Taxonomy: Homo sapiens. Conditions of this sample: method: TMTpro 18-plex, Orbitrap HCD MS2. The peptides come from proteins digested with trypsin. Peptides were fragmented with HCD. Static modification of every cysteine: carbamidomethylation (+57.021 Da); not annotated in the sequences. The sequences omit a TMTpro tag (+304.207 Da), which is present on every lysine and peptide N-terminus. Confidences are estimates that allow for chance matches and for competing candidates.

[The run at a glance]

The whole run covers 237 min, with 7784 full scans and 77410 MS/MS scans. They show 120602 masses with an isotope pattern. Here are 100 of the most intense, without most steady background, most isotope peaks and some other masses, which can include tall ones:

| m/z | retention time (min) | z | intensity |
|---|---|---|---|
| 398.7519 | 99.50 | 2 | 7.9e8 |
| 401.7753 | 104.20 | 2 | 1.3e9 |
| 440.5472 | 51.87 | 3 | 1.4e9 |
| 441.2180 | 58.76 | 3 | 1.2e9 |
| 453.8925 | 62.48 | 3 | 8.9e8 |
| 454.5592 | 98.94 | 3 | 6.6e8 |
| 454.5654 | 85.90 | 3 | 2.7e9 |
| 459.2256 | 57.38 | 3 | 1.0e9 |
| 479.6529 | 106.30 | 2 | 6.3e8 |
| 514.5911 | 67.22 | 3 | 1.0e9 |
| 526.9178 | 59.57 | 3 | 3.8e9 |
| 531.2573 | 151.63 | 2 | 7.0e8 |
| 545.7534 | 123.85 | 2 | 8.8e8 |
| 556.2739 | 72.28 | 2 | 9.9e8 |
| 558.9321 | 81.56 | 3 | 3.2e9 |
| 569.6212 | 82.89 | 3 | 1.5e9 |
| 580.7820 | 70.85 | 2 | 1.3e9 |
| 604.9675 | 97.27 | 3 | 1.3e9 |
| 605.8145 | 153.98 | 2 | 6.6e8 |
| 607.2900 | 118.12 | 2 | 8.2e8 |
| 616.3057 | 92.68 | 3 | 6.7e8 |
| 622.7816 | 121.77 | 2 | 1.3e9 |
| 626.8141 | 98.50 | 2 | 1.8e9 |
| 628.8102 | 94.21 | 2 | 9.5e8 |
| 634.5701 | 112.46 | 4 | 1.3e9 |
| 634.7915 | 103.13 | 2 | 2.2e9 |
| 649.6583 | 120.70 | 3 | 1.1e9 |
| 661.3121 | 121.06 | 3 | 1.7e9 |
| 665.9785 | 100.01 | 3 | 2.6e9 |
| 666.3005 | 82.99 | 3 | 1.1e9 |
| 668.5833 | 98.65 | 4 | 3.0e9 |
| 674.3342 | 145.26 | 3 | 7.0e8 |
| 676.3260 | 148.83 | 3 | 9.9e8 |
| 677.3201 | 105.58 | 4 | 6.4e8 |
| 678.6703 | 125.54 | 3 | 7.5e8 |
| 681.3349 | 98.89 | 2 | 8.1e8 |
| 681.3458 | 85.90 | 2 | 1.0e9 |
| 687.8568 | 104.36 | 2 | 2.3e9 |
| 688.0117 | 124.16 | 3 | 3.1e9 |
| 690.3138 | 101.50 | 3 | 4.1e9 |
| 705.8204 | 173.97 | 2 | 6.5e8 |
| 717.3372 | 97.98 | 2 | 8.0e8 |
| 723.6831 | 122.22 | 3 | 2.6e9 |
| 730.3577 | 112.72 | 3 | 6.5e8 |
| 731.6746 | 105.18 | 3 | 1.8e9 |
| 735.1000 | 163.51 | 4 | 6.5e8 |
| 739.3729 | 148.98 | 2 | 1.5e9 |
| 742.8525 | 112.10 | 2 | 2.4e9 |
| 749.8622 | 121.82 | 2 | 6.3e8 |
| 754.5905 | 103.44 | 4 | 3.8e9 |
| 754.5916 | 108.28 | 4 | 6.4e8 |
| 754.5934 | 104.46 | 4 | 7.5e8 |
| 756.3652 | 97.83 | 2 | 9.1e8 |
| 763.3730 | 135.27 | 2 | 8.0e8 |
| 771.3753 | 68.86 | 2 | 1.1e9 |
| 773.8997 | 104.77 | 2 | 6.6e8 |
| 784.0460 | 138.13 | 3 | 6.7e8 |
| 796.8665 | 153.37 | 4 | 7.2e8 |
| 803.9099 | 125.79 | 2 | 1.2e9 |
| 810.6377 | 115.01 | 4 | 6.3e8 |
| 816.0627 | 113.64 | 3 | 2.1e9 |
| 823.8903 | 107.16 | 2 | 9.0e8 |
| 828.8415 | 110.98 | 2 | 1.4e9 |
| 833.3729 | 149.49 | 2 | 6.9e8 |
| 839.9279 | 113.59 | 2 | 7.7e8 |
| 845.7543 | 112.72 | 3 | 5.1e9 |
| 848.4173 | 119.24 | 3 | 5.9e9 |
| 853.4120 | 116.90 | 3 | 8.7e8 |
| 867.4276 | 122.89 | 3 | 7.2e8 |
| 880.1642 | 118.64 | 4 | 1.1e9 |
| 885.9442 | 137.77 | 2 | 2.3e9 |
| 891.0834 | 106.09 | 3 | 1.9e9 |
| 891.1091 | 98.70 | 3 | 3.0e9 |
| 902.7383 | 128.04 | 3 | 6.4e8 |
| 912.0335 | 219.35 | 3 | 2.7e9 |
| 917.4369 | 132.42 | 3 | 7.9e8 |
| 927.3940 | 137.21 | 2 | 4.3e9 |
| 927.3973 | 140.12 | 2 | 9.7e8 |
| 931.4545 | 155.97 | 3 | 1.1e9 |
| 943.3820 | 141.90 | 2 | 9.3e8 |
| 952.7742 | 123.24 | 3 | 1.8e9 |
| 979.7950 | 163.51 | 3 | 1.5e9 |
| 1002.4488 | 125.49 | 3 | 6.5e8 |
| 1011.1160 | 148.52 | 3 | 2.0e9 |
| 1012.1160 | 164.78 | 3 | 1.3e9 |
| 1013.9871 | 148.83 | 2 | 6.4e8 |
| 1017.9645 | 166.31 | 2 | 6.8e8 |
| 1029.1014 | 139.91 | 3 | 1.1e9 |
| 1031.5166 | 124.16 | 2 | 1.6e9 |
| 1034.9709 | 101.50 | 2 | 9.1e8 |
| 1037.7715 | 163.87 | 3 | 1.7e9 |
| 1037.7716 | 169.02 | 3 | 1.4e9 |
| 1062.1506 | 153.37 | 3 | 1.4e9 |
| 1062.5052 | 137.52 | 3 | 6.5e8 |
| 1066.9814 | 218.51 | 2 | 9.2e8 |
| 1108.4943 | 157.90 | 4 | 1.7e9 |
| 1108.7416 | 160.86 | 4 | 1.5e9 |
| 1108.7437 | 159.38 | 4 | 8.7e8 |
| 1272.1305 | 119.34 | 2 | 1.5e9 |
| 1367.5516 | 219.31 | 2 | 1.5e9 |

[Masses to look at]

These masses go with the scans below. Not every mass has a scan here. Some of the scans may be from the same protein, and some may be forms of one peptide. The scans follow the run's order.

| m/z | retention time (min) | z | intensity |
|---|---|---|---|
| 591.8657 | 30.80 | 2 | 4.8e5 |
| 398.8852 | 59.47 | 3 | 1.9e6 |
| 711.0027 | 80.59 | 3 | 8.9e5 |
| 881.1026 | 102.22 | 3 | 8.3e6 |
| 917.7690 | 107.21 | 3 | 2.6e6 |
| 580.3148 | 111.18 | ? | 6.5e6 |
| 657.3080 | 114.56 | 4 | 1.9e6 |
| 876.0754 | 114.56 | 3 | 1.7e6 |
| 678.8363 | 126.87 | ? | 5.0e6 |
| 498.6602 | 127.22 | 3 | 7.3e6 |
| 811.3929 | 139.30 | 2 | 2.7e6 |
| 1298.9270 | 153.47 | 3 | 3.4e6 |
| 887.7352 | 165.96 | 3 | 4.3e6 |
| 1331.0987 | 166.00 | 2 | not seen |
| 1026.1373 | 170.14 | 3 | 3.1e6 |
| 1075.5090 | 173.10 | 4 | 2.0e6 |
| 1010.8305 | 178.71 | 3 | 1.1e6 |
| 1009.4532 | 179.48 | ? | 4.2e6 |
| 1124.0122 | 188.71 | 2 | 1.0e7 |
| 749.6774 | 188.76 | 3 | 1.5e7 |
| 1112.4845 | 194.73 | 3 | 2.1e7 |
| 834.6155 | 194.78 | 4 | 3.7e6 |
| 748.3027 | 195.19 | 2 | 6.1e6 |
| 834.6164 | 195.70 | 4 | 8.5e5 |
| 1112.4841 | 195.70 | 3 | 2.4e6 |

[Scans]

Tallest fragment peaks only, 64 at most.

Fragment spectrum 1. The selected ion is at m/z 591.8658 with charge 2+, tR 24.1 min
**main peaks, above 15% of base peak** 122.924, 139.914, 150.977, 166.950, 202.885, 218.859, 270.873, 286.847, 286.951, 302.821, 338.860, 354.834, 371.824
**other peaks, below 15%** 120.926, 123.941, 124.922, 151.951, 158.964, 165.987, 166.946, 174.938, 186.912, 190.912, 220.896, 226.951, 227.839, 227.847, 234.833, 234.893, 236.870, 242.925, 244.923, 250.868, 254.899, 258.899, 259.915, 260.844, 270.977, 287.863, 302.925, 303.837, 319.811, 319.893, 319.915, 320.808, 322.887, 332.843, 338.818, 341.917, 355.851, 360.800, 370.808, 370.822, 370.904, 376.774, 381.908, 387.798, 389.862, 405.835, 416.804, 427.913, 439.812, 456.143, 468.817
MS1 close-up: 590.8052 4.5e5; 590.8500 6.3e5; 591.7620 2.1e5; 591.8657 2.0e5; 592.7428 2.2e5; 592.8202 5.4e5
Likeliest peptide: unassigned

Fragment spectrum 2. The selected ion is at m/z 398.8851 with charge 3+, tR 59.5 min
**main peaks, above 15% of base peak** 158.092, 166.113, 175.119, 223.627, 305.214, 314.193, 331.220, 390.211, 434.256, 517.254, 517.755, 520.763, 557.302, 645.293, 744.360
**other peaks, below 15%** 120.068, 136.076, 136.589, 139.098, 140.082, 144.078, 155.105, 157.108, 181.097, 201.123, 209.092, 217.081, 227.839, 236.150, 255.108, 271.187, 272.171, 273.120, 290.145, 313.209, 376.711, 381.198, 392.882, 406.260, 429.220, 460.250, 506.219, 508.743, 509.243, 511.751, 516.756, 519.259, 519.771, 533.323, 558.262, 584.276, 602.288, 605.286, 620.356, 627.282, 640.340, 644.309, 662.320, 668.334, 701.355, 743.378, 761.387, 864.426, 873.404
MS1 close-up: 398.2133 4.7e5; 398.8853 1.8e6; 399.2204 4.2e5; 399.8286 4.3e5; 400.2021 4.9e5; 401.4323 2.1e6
Likeliest peptide: EVSEDRR (99%)
Protein: Epiplakin (EPPK1, P58107)
Assigned peaks:
mz,ion
175.12,y1
331.22,y2
166.11,y2++
223.63,y3++
662.32,y5
761.39,y6
381.20,y6++
434.26,b1
533.32,b2
620.36,b3
864.43,b5
157.11,y1-H2O
158.09,y1-NH3
313.21,y2-H2O
314.19,y2-NH3
429.22,y3-NH3
558.26,y4-NH3
644.31,y5-H2O
645.29,y5-NH3
743.38,y6-H2O
744.36,y6-NH3
406.26,a1
392.88,parent-H2O+++
217.08,int. SE
305.21,tag ion

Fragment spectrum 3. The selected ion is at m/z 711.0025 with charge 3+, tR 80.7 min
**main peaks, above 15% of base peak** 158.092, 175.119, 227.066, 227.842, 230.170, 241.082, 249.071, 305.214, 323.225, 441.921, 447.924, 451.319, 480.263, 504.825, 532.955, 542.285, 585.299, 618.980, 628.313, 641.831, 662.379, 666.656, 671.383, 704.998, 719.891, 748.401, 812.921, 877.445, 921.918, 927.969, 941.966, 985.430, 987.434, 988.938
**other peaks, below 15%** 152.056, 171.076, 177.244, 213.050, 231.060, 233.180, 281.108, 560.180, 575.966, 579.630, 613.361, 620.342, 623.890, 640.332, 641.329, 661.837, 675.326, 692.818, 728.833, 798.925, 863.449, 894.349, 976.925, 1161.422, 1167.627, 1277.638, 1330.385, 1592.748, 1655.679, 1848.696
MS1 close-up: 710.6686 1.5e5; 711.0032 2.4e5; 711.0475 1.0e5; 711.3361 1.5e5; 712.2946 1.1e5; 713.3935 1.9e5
Likeliest peptide: KRDAEDDGEEEDD (99%)
Protein: Acidic leucine-rich nuclear phosphoprotein 32 family member E (ANP32E, Q9BTT0)
Assigned peaks:
mz,ion
249.07,y2
504.83,b3++
662.38,b6++
719.89,b7++
748.40,b8++
812.92,b9++
877.45,b10++
941.97,b11++
231.06,y2-H2O
705.00,parent-H2O+++
305.21,tag ion

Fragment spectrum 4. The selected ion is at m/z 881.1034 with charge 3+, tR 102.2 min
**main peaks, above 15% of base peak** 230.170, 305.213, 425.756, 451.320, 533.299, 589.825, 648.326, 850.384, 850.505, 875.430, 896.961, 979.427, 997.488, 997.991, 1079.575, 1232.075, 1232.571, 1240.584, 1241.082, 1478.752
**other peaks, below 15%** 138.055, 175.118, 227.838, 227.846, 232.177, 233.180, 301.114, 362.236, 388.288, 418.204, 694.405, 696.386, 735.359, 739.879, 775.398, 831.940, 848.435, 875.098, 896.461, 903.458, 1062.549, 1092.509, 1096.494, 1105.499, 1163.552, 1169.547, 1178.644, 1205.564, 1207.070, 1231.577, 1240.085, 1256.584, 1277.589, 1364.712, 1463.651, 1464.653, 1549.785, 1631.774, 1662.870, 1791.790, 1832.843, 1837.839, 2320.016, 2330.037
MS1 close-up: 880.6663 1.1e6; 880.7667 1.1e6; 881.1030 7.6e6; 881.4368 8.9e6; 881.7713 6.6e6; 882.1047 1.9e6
Likeliest peptide: GGNDSDELANGEVGGDRNEK (99%)
Protein: Transport and Golgi organization protein 1 homolog (MIA3, Q5JRA6)
Assigned peaks:
mz,ion
451.32,y1
694.41,y3
850.51,y4
425.76,y4++
1079.58,y7
1178.64,y8
589.83,y8++
1364.71,y10
1478.75,y11
739.88,y11++
1549.79,y12
775.40,y12++
1662.87,y13
831.94,y13++
896.46,y14++
997.49,y16++
362.24,b1
533.30,b3
648.33,b4
735.36,b5
850.38,b6
979.43,b7
1092.51,b8
1163.55,b9
1277.59,b10
1463.65,b12
1791.79,b16
1062.55,y7-NH3
875.10,parent-H2O+++
875.43,parent-NH3+++
301.11,int. NGE
305.21,tag ion
997.99,y16++ isotope
1464.65,b12 isotope

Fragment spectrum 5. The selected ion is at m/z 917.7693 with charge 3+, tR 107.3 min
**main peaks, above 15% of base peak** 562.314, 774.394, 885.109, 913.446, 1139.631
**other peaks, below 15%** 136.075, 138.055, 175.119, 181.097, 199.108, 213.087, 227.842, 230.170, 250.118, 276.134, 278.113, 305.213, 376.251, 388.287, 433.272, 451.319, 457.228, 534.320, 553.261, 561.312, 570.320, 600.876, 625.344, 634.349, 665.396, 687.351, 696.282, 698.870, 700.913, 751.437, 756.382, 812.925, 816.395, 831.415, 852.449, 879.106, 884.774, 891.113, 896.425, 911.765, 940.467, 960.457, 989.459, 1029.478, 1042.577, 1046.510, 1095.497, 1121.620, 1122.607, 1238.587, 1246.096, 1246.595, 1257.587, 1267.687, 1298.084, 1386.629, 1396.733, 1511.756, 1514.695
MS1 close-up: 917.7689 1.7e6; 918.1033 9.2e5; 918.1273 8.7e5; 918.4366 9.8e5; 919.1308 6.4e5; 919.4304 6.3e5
Likeliest peptide: AGEPDGES(ph)LDEQPSSSSSKR (99%)
Protein: Cdc42 effector protein 4 (CDC42EP4, Q9H3Q1)
Assigned peaks:
mz,ion
175.12,y1
1042.58,y7
1139.63,y8
570.32,y8++
1267.69,y9
634.35,y9++
1396.73,y10
698.87,y10++
1511.76,y11
756.38,y11++
812.93,y12++
896.43,y13++
989.46,y15++
1095.50,y17++
376.25,b1
433.27,b2
562.31,b3
774.39,b5
831.42,b6
960.46,b7
1121.62,y8-H2O
1122.61,y8-NH3
561.31,y8-H2O++
625.34,y9-H2O++
940.47,y15-H3PO4++
1046.51,y17-H3PO4++
1029.48,b8-H3PO4
1257.59,b10-H3PO4
1386.63,b11-H3PO4
1514.70,b12-H3PO4
534.32,a3
885.11,parent-H3PO4+++
911.77,parent-H2O+++
213.09,int. PD
305.21,tag ion

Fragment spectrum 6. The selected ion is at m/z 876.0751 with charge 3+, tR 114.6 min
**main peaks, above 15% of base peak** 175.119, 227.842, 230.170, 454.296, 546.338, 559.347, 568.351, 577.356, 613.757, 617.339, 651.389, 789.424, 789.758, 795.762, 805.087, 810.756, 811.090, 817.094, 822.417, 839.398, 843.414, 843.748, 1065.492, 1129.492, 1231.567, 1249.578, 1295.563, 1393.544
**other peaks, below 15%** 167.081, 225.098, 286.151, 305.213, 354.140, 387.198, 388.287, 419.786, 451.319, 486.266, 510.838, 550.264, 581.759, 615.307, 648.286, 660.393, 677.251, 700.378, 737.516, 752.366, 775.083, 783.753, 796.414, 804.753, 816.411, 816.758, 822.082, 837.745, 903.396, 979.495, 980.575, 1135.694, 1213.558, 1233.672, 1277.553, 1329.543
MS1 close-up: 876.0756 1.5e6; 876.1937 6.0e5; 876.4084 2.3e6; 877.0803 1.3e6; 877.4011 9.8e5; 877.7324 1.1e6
Likeliest peptide: KTS(ph)IDPS(ph)PESHEVM(ox)ER (95%)
Protein: Shugoshin 2 (SGO2, Q562F6)
Assigned peaks:
mz,ion
175.12,y1
550.26,y4
903.40,y7
1129.49,y9
1393.54,y11
737.52,b1
419.79,b2++
1233.67,b5
617.34,b5++
286.15,y2-H2O
387.20,y3-CH4SO
486.27,y4-CH4SO
615.31,y5-CH4SO
752.37,y6-CH4SO
839.40,y7-CH4SO
1065.49,y9-CH4SO
1295.56,y11-H3PO4
1329.54,y11-CH4SO
648.29,y11-H3PO4++
454.30,b3-H3PO4++
510.84,b4-H3PO4++
1135.69,b5-H3PO4
568.35,b5-H3PO4++
700.38,b7-H3PO4++
843.41,parent-H3PO4+++
354.14,int. ESH
305.21,tag ion
843.75,parent-H3PO4+++ isotope

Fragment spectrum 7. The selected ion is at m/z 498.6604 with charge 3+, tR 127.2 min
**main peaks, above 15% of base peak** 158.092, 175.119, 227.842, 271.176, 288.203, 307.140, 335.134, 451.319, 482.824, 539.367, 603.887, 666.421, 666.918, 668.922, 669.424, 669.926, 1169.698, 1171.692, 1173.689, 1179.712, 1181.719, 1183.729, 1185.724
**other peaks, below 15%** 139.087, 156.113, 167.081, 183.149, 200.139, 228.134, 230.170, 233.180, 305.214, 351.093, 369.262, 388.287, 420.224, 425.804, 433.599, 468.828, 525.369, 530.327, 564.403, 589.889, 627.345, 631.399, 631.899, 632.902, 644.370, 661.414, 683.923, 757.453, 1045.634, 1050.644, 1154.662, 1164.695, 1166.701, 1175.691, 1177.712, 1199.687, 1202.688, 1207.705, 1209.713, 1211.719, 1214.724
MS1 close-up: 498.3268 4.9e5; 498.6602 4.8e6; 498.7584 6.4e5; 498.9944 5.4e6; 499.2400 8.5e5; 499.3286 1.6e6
Likeliest peptide: KINLELR (99%)
Protein: Acidic leucine-rich nuclear phosphoprotein 32 family member E (ANP32E, Q9BTT0)
Assigned peaks:
mz,ion
175.12,y1
288.20,y2
530.33,y4
644.37,y5
757.45,y6
369.26,b1++
425.80,b2++
482.82,b3++
539.37,b4++
603.89,b5++
158.09,y1-NH3
271.18,y2-NH3
627.35,y5-NH3
305.21,tag ion

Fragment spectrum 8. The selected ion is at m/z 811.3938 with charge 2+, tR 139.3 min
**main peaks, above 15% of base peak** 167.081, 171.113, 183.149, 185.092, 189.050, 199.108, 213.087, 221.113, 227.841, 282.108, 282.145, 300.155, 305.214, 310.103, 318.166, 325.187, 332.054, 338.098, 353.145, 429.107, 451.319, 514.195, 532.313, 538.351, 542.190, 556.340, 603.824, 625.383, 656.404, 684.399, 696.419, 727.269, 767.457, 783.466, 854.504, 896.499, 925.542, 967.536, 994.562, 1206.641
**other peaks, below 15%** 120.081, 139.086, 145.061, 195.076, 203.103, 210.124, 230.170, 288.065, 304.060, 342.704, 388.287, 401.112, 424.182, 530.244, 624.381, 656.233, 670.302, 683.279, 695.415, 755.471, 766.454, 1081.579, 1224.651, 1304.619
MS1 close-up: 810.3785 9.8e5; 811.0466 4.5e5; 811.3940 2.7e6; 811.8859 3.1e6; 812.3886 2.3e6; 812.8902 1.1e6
Likeliest peptide: PPGQVAAS(ph)PDPTT (99%)
Protein: 5-hydroxymethyl-dUMP N-hydrolase (DNPH1, O43598)
Assigned peaks:
mz,ion
221.11,y2
318.17,y3
530.24,y5
556.34,b3
684.40,b4
783.47,b5
854.50,b6
925.54,b7
1304.62,b10
203.10,y2-H2O
300.16,y3-H2O
670.30,y7-H3PO4
994.56,b8-H3PO4
1206.64,b10-H3PO4
656.40,a4
755.47,a5
305.21,tag ion

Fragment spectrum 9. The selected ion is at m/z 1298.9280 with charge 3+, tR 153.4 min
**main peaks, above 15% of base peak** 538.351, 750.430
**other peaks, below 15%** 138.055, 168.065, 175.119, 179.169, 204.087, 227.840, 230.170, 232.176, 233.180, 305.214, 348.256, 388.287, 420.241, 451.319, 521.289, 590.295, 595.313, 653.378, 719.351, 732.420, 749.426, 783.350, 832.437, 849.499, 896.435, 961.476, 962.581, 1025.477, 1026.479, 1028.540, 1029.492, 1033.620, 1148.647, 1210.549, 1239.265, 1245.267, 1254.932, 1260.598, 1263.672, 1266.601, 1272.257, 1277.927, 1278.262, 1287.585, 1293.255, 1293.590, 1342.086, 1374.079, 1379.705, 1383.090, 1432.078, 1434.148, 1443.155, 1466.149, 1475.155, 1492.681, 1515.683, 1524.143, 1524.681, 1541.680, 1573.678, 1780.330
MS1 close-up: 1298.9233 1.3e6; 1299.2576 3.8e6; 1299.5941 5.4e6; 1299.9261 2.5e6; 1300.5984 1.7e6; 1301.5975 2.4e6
Likeliest peptide: DTM(ox)DLES(ph)SSSEEEKEDDDDALVPDSK (35%); else DTM(ox)DLESS(ph)SSEEEKEDDDDALVPDSK (25%); else DTM(ox)DLESSS(ph)SEEEKEDDDDALVPDSK (20%); else DTM(ox)DLESSSS(ph)EEEKEDDDDALVPDSK (15%)
Positional isomers that this scan does not fully resolve.
Protein: Transport and Golgi organization protein 1 homolog (MIA3, Q5JRA6)
Assigned peaks under the best match:
mz,ion
451.32,y1
538.35,y2
653.38,y3
750.43,y4
849.50,y5
962.58,y6
1033.62,y7
1148.65,y8
1263.67,y9
420.24,b1
521.29,b2
783.35,b4
896.44,b5
1025.48,b6
732.42,y4-H2O
719.35,b4-CH4SO
832.44,b5-CH4SO
961.48,b6-CH4SO
1293.26,parent-NH3+++
305.21,tag ion
1026.48,b6 isotope
1293.59,parent-NH3+++ isotope

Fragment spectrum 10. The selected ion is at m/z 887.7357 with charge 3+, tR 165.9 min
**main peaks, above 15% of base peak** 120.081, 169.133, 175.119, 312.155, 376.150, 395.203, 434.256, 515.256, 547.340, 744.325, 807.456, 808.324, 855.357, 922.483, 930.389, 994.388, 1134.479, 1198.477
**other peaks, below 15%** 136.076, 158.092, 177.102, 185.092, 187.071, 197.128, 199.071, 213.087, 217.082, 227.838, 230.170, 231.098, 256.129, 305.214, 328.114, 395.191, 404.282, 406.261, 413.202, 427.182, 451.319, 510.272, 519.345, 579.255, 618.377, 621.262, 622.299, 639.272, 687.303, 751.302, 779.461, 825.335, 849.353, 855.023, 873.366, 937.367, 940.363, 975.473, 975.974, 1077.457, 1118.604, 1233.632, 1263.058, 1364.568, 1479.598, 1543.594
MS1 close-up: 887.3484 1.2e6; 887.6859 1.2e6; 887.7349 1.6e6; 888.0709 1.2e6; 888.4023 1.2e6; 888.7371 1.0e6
Likeliest peptide: ELPYDPVDTEGFGEGGDM(ox)QER (99%)
Protein: Nitric oxide-associated protein 1 (NOA1, Q8NC60)
Assigned peaks:
mz,ion
175.12,y1
579.26,y4
751.30,y6
808.32,y7
937.37,y8
994.39,y9
1198.48,y11
1543.59,y14
434.26,b1
547.34,b2
807.46,b4
922.48,b5
1118.60,b7
1233.63,b8
158.09,y1-NH3
515.26,y4-CH4SO
687.30,y6-CH4SO
744.33,y7-CH4SO
873.37,y8-CH4SO
930.39,y9-CH4SO
1077.46,y10-CH4SO
1134.48,y11-CH4SO
1364.57,y13-CH4SO
1479.60,y14-CH4SO
406.26,a1
519.35,a2
779.46,a4
169.13,int. PV-CO
185.09,int. DP-CO
187.07,int. EG
197.13,int. PV
199.07,int. DT-H2O
213.09,int. DP
217.08,int. DT
231.10,int. TE
312.16,int. DPV
376.15,int. PYD
413.20,int. PVDT
427.18,int. DPVD
120.08,imm(F)
136.08,imm(Y)
305.21,tag ion

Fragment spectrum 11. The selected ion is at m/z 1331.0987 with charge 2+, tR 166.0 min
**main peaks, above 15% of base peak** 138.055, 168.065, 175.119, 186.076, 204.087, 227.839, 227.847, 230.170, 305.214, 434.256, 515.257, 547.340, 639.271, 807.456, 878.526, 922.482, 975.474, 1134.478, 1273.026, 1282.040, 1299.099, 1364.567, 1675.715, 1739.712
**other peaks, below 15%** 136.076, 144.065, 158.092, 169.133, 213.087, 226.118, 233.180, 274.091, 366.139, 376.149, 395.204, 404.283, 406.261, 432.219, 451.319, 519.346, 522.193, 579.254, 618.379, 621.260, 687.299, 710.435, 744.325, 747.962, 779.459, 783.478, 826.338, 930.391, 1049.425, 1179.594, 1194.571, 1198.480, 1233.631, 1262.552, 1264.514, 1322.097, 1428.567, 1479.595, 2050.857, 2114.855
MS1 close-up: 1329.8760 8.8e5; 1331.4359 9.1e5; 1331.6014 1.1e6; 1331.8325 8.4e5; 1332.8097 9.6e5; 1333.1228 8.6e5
Same neutral mass as scan 10, in a different charge state and at about the same time. The peaks in common include that scan's b1, b2, b4, b5, b8, y1, y4 and y11.
Likeliest peptide: ELPYDPVDTEGFGEGGDM(ox)QER (90%)
Protein: Nitric oxide-associated protein 1 (NOA1, Q8NC60)
Assigned peaks:
mz,ion
175.12,y1
432.22,y3
579.25,y4
1198.48,y11
1428.57,y13
1739.71,y16
2114.86,y19
434.26,b1
547.34,b2
807.46,b4
922.48,b5
1233.63,b8
158.09,y1-NH3
515.26,y4-CH4SO
744.33,y7-CH4SO
930.39,y9-CH4SO
1134.48,y11-CH4SO
1364.57,y13-CH4SO
1479.60,y14-CH4SO
1675.72,y16-CH4SO
2050.86,y19-CH4SO
1049.43,y19-NH3++
406.26,a1
519.35,a2
779.46,a4
1299.10,parent-CH4SO++
1322.10,parent-H2O++
376.15,int. PYD
687.30,int. PYDPVD
136.08,imm(Y)
305.21,tag ion

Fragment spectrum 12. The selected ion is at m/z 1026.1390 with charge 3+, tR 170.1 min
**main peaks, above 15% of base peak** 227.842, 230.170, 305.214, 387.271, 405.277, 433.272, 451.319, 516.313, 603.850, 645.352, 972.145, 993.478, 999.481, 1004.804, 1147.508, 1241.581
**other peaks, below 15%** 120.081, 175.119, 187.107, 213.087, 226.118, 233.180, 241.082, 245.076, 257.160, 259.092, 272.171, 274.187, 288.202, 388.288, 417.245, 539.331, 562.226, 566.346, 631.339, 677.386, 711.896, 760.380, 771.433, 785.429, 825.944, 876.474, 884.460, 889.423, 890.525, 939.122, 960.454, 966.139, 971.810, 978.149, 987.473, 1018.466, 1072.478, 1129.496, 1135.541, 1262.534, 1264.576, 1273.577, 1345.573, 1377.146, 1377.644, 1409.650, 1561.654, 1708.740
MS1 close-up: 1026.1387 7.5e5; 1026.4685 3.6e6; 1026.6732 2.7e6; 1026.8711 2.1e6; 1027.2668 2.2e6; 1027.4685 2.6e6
Likeliest peptide: QPDKEFS(ph)FM(ox)DEEEEDEIRV (99%)
Protein: Cdc42 effector protein 4 (CDC42EP4, Q9H3Q1)
Assigned peaks:
mz,ion
274.19,y2
387.27,y3
516.31,y4
631.34,y5
760.38,y6
889.42,y7
1018.47,y8
1147.51,y9
1262.53,y10
433.27,b1
645.35,b3
539.33,b4++
603.85,b5++
677.39,b6++
1345.57,b16++
257.16,y2-NH3
1129.50,y9-H2O
1273.58,y18-H3PO4++
711.90,b7-H3PO4++
785.43,b8-H3PO4++
405.28,a1
993.48,parent-H3PO4+++
1004.80,parent-CH4SO+++
213.09,int. PD
241.08,int. EE-H2O
245.08,int. DE
259.09,int. EE
120.08,imm(F)
305.21,tag ion

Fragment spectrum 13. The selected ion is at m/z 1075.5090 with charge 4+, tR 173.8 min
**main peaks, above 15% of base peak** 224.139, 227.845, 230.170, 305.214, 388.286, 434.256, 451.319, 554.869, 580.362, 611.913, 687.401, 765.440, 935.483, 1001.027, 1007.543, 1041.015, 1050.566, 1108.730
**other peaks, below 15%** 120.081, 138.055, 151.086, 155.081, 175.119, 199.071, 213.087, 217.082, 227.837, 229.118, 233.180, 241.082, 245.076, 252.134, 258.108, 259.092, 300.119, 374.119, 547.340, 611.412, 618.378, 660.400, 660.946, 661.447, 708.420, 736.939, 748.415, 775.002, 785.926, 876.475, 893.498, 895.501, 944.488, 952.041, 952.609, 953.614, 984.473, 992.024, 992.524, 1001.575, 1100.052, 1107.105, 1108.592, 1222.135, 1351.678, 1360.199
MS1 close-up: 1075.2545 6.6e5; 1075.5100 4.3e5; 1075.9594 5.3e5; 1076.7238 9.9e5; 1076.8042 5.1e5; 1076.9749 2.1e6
Likeliest peptide: ELAS(ph)QKGS(ph)VSETIVIDDEEDM(ox)ETNQGQEK via the M+1 peak (75%); else ELAS(ph)QKGSVS(ph)ETIVIDDEEDM(ox)ETNQGQEK via the M+1 peak (10%); else ELASQKGS(ph)VS(ph)ETIVIDDEEDM(ox)ETNQGQEK via the M+1 peak (5%)
Positional isomers that this scan does not fully resolve.
Protein: Zinc finger MYM-type protein 2 (ZMYM2, Q9UBW7)
Assigned peaks under the best match:
mz,ion
451.32,y1
580.36,y2
708.42,y3
765.44,y4
893.50,y5
1007.54,y6
1108.59,y7
434.26,b1
547.34,b2
618.38,b3
748.42,y4-NH3
876.48,y5-NH3
687.40,b4-H3PO4
785.93,b9-H3PO4++
944.49,b12-H3PO4++
984.47,b12-H2O++
1001.03,b13-H3PO4++
1041.02,b13-H2O++
1050.57,b14-H3PO4++
1107.11,b15-H3PO4++
1222.14,b17-H3PO4++
374.12,int. DEE
305.21,tag ion

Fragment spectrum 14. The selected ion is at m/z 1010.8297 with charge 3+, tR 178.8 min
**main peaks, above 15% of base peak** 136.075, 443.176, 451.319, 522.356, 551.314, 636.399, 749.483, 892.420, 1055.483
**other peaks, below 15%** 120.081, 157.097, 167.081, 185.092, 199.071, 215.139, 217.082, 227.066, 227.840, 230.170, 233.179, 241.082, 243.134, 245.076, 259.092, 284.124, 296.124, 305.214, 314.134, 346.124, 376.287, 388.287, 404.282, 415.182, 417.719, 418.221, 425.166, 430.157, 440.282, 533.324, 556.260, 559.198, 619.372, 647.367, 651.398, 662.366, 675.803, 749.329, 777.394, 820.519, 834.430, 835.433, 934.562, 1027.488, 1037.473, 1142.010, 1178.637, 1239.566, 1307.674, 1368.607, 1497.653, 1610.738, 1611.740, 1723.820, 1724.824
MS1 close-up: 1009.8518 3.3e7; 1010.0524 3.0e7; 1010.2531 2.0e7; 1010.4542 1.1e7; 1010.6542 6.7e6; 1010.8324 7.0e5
Likeliest peptide: VEEDDYPSEELLEDENAINAK (90%)
Protein: Transport and Golgi organization protein 1 homolog (MIA3, Q5JRA6)
Assigned peaks:
mz,ion
451.32,y1
522.36,y2
636.40,y3
749.48,y4
820.52,y5
934.56,y6
1178.64,y8
1307.67,y9
404.28,b1
533.32,b2
662.37,b3
777.39,b4
892.42,b5
1055.48,b6
1239.57,b8
1368.61,b9
1497.65,b10
1610.74,b11
1723.82,b12
619.37,y3-NH3
1037.47,b6-H2O
376.29,a1
1027.49,a6
157.10,int. PS-CO
167.08,int. PS-H2O
185.09,int. PS
199.07,int. SE-H2O
215.14,int. EL-CO
217.08,int. SE
227.07,int. ED-H2O
241.08,int. EE-H2O
243.13,int. EL
245.08,int. ED
259.09,int. EE
296.12,int. PSE-H2O
314.13,int. PSE
346.12,int. SEE
430.16,int. DENA
443.18,int. PSEE
556.26,int. PSEEL
136.08,imm(Y)
305.21,tag ion
1611.74,b11 isotope
1724.82,b12 isotope

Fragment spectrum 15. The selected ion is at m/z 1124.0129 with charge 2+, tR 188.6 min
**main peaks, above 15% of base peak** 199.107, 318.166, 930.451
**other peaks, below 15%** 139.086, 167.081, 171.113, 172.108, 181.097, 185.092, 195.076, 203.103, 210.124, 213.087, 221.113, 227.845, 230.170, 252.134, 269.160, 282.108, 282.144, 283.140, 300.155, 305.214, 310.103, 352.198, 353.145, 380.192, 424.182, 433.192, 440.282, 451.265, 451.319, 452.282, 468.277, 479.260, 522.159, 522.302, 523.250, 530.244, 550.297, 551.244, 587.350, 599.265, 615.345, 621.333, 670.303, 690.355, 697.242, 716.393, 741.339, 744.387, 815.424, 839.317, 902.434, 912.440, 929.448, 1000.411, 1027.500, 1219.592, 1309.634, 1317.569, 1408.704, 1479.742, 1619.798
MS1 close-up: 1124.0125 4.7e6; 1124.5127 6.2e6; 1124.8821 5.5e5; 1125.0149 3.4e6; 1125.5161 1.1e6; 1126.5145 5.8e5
Relative to scan 8, the neutral mass is about 625.24 Da heavier. Shared peaks include scan 8's y2, y3 and y5. Shifted by that mass: scan 8's b4 to 1309.63 (b9 here), b5 to 1408.70 (b10 here), b6 to 1479.74 (b11 here).
Likeliest peptide: YFEADPPGQVAAS(ph)PDPTT (99%)
Protein: 5-hydroxymethyl-dUMP N-hydrolase (DNPH1, O43598)
Assigned peaks:
mz,ion
221.11,y2
318.17,y3
433.19,y4
530.24,y5
697.24,y6
839.32,y8
1317.57,y13
468.28,b1
615.35,b2
744.39,b3
815.42,b4
930.45,b5
1027.50,b6
1309.63,b9
1408.70,b10
1479.74,b11
203.10,y2-H2O
300.16,y3-H2O
599.27,y6-H3PO4
670.30,y7-H3PO4
741.34,y8-H3PO4
1219.59,y13-H3PO4
912.44,b5-H2O
1619.80,b13-H3PO4
440.28,a1
587.35,a2
716.39,a3
171.11,int. VA
181.10,int. PT-H2O
185.09,int. DP-CO
199.11,int. PT
213.09,int. DP
252.13,int. PPG
283.14,int. PGQ
380.19,int. PPGQ
479.26,int. PPGQV
550.30,int. PPGQVA
305.21,tag ion

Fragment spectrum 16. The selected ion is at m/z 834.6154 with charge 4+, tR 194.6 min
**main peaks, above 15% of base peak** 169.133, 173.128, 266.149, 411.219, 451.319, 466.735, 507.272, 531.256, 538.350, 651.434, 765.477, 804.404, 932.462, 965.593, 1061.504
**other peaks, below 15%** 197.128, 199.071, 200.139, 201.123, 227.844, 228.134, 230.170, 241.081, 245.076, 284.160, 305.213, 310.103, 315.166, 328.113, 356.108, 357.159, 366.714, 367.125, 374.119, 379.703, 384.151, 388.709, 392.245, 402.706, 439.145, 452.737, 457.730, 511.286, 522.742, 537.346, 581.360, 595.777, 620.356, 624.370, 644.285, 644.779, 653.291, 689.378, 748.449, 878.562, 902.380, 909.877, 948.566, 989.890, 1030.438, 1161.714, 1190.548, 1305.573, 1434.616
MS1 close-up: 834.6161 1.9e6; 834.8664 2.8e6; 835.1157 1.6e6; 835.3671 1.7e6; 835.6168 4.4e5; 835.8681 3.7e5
Likeliest peptide: SDIS(ph)DQEEDEES(ph)EGCPVSINLSK (99%)
Protein: Pericentriolar material 1 protein (PCM1, Q15154)
Assigned peaks:
mz,ion
451.32,y1
538.35,y2
651.43,y3
765.48,y4
878.56,y5
965.59,y6
1161.71,y8
581.36,y8++
392.25,b1
507.27,b2
620.36,b3
902.38,b5
1030.44,b6
748.45,y4-NH3
948.57,y6-NH3
689.38,b4-H3PO4
804.40,b5-H3PO4
932.46,b6-H3PO4
1061.50,b7-H3PO4
1190.55,b8-H3PO4
1305.57,b9-H3PO4
1434.62,b10-H3PO4
169.13,int. PV-CO
173.13,int. SI-CO
197.13,int. PV
200.14,int. IN-CO
201.12,int. SI
228.13,int. IN
245.08,int. ED
266.15,int. PVS-H2O
284.16,int. PVS
315.17,int. SIN
356.11,int. EED-H2O
357.16,int. CPV
374.12,int. EED
511.29,int. PVSIN
624.37,int. PVSINL
305.21,tag ion

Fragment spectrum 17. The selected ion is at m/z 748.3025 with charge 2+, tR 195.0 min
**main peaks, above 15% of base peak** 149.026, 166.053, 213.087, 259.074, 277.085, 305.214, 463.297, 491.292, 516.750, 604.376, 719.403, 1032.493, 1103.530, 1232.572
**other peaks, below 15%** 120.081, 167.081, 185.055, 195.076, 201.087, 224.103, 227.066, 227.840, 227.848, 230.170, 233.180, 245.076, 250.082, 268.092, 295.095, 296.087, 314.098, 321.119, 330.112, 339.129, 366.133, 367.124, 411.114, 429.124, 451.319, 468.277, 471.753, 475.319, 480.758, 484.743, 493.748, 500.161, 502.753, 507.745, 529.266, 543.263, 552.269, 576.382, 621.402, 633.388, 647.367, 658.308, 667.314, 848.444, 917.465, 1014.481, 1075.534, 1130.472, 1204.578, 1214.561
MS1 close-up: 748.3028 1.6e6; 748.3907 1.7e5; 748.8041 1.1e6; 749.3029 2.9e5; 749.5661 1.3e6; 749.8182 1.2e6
Likeliest peptide: WLDES(ph)DAEM(ox) (99%)
Protein: Very-long-chain (3R)-3-hydroxyacyl-CoA dehydratase 3 (HACD3, Q9P035)
Assigned peaks:
mz,ion
166.05,y1
295.10,y2
366.13,y3
491.29,b1
604.38,b2
719.40,b3
848.44,b4
1130.47,b6
277.09,y2-H2O
917.47,b5-H3PO4
1032.49,b6-H3PO4
1103.53,b7-H3PO4
1232.57,b8-H3PO4
463.30,a1
576.38,a2
201.09,int. AE
227.07,int. DE-H2O
245.08,int. DE
305.21,tag ion

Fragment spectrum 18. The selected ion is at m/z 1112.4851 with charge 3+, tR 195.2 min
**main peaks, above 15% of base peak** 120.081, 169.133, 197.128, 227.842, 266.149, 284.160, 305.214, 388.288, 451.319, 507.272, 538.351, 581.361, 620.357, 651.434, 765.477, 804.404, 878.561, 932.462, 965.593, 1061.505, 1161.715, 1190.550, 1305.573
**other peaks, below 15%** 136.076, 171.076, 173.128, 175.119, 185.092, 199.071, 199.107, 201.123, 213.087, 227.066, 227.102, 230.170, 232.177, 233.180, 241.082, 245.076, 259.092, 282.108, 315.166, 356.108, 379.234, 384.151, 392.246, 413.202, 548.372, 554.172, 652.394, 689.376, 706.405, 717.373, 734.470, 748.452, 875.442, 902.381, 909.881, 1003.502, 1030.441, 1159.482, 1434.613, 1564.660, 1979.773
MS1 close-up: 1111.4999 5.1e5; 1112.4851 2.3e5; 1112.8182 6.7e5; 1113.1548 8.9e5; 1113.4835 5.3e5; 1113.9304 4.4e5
Same neutral mass as scan 16, at another charge. Recurring here: scan 16's y1, y2, y3, y4, y5, y6, y8 and y8++.
Likeliest peptide: SDIS(ph)DQEEDEES(ph)EGCPVSINLSK (99%)
Protein: Pericentriolar material 1 protein (PCM1, Q15154)
Assigned peaks:
mz,ion
451.32,y1
538.35,y2
651.43,y3
765.48,y4
878.56,y5
965.59,y6
1161.72,y8
581.36,y8++
392.25,b1
507.27,b2
620.36,b3
902.38,b5
1030.44,b6
1159.48,b7
748.45,y4-NH3
689.38,b4-H3PO4
804.40,b5-H3PO4
932.46,b6-H3PO4
1061.51,b7-H3PO4
1190.55,b8-H3PO4
1305.57,b9-H3PO4
1434.61,b10-H3PO4
169.13,int. PV-CO
173.13,int. SI-CO
197.13,int. PV
201.12,int. SI
227.07,int. ED-H2O
241.08,int. EE-H2O
245.08,int. ED
259.09,int. EE
266.15,int. PVS-H2O
284.16,int. PVS
315.17,int. SIN
305.21,tag ion

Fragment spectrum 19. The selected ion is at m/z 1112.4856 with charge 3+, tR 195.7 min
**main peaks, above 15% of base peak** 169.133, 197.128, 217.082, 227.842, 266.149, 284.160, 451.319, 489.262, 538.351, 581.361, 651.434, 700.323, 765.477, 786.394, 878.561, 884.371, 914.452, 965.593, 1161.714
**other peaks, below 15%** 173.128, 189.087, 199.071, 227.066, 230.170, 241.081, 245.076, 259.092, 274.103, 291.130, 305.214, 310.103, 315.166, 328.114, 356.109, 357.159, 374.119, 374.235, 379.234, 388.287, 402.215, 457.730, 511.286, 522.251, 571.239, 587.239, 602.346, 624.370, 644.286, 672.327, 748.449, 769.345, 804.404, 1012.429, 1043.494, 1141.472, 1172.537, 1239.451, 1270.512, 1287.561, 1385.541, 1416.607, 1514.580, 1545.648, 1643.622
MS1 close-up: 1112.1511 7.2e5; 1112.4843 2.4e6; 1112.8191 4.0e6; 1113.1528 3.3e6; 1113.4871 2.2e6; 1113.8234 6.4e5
The same precursor as scan 18. A modification may sit on another residue here, which would move the fragments between the two sites. Shared peaks include that scan's y1, y2, y3, y4, y5, y6, y8 and y8++.
Likeliest peptide: S(ph)DIS(ph)DQEEDEESEGCPVSINLSK (99%)
Protein: Pericentriolar material 1 protein (PCM1, Q15154)
Assigned peaks:
mz,ion
451.32,y1
538.35,y2
651.43,y3
765.48,y4
878.56,y5
965.59,y6
1161.71,y8
581.36,y8++
587.24,b2
700.32,b3
1239.45,b7
748.45,y4-NH3
374.24,y4-H2O++
489.26,b2-H3PO4
602.35,b3-H3PO4
769.35,b4-H3PO4
884.37,b5-H3PO4
1012.43,b6-H3PO4
1141.47,b7-H3PO4
1270.51,b8-H3PO4
1385.54,b9-H3PO4
1514.58,b10-H3PO4
1643.62,b11-H3PO4
672.33,a3
169.13,int. PV-CO
189.09,int. ES-CO
197.13,int. PV
199.07,int. ES-H2O
217.08,int. ES
227.07,int. ED-H2O
241.08,int. EE-H2O
245.08,int. ED
259.09,int. EE
266.15,int. PVS-H2O
274.10,int. SEG
284.16,int. PVS
315.17,int. SIN
356.11,int. EED-H2O
357.16,int. CPV
374.12,int. EED
511.29,int. PVSIN
624.37,int. PVSINL
305.21,tag ion

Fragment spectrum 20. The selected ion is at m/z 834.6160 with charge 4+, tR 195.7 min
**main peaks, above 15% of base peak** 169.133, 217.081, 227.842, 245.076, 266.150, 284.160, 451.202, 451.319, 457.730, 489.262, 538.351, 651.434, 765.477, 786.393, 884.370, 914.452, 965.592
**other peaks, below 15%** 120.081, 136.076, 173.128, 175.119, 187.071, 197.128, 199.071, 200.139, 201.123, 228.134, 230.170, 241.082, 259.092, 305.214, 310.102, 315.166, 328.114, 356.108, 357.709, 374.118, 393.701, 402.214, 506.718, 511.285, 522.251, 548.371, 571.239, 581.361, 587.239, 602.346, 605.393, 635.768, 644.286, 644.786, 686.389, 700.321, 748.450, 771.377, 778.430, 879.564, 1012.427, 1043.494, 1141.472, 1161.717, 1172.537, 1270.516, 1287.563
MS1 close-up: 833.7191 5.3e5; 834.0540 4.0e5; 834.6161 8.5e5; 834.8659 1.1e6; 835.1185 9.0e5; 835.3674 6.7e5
The same neutral mass as scan 19, at another charge and at about the same time. The peaks in common include scan 19's b3, y1, y2, y3, y4, y6, y8 and y8++.
Likeliest peptide: S(ph)DIS(ph)DQEEDEESEGCPVSINLSK (99%)
Protein: Pericentriolar material 1 protein (PCM1, Q15154)
Assigned peaks:
mz,ion
451.32,y1
538.35,y2
651.43,y3
765.48,y4
965.59,y6
1161.72,y8
581.36,y8++
587.24,b2
700.32,b3
748.45,y4-NH3
489.26,b2-H3PO4
602.35,b3-H3PO4
884.37,b5-H3PO4
1012.43,b6-H3PO4
1141.47,b7-H3PO4
1270.52,b8-H3PO4
266.15,int. PVS-H2O
284.16,int. PVS
315.17,int. SIN
356.11,int. EED-H2O
374.12,int. EED
511.29,int. PVSIN
305.21,tag ion

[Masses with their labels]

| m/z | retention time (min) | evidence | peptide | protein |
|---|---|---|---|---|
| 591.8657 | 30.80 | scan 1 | no label | - |
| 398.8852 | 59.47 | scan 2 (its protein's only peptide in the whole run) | EVSEDRR | EPPK1 (rests on one peptide) |
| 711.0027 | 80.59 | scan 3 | KRDAEDDGEEEDD | ANP32E |
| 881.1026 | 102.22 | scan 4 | GGNDSDELANGEVGGDRNEK | MIA3 |
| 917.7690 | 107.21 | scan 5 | AGEPDGES(ph)LDEQPSSSSSKR | CDC42EP4 |
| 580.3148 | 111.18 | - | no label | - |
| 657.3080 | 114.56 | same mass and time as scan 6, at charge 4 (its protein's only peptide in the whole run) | KTS(ph)IDPS(ph)PESHEVM(ox)ER | SGO2 (rests on one peptide) |
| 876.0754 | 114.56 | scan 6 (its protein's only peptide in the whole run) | KTS(ph)IDPS(ph)PESHEVM(ox)ER | SGO2 (rests on one peptide) |
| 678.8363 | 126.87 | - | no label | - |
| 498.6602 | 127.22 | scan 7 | KINLELR | ANP32E |
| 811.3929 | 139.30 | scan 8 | PPGQVAAS(ph)PDPTT | DNPH1 |
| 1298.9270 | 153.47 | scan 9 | DTM(ox)DLES(ph)SSSEEEKEDDDDALVPDSK (site uncertain) | MIA3 |
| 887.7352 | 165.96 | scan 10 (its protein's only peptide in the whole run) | ELPYDPVDTEGFGEGGDM(ox)QER | NOA1 (rests on one peptide) |
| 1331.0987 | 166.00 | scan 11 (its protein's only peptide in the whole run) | ELPYDPVDTEGFGEGGDM(ox)QER | NOA1 (rests on one peptide) |
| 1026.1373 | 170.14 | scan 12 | QPDKEFS(ph)FM(ox)DEEEEDEIRV | CDC42EP4 |
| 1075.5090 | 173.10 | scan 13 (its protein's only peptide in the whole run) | ELAS(ph)QKGS(ph)VSETIVIDDEEDM(ox)ETNQGQEK via the M+1 peak (site uncertain) | ZMYM2 (rests on one peptide) |
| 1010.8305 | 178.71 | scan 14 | VEEDDYPSEELLEDENAINAK | MIA3 |
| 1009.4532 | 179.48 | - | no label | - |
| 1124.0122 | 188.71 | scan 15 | YFEADPPGQVAAS(ph)PDPTT | DNPH1 |
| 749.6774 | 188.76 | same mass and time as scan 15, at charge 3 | YFEADPPGQVAAS(ph)PDPTT | DNPH1 |
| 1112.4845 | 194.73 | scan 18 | SDIS(ph)DQEEDEES(ph)EGCPVSINLSK | PCM1 |
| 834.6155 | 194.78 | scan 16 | SDIS(ph)DQEEDEES(ph)EGCPVSINLSK | PCM1 |
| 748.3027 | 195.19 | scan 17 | WLDES(ph)DAEM(ox) | HACD3 |
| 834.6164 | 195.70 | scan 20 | S(ph)DIS(ph)DQEEDEESEGCPVSINLSK | PCM1 |
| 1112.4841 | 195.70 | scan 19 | S(ph)DIS(ph)DQEEDEESEGCPVSINLSK | PCM1 |

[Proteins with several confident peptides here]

- Scans 3 and 7: 2 peptides of Acidic leucine-rich nuclear phosphoprotein 32 family member E (ANP32E, Q9BTT0). These scans cover residues 6-12 and 256-268 of its 268 residues.
- Scans 4, 9 and 14: 3 peptides of Transport and Golgi organization protein 1 homolog (MIA3, Q5JRA6). These scans cover residues 399-424, 720-740 and 1427-1446 of its 1907 residues.
- Scans 5 and 12: 2 peptides of Cdc42 effector protein 4 (CDC42EP4, Q9H3Q1). These scans cover residues 57-76 and 338-356 of its 356 residues.
- Scans 8 and 15: 2 peptides of 5-hydroxymethyl-dUMP N-hydrolase (DNPH1, O43598). These scans cover residues 157-174 of its 174 residues.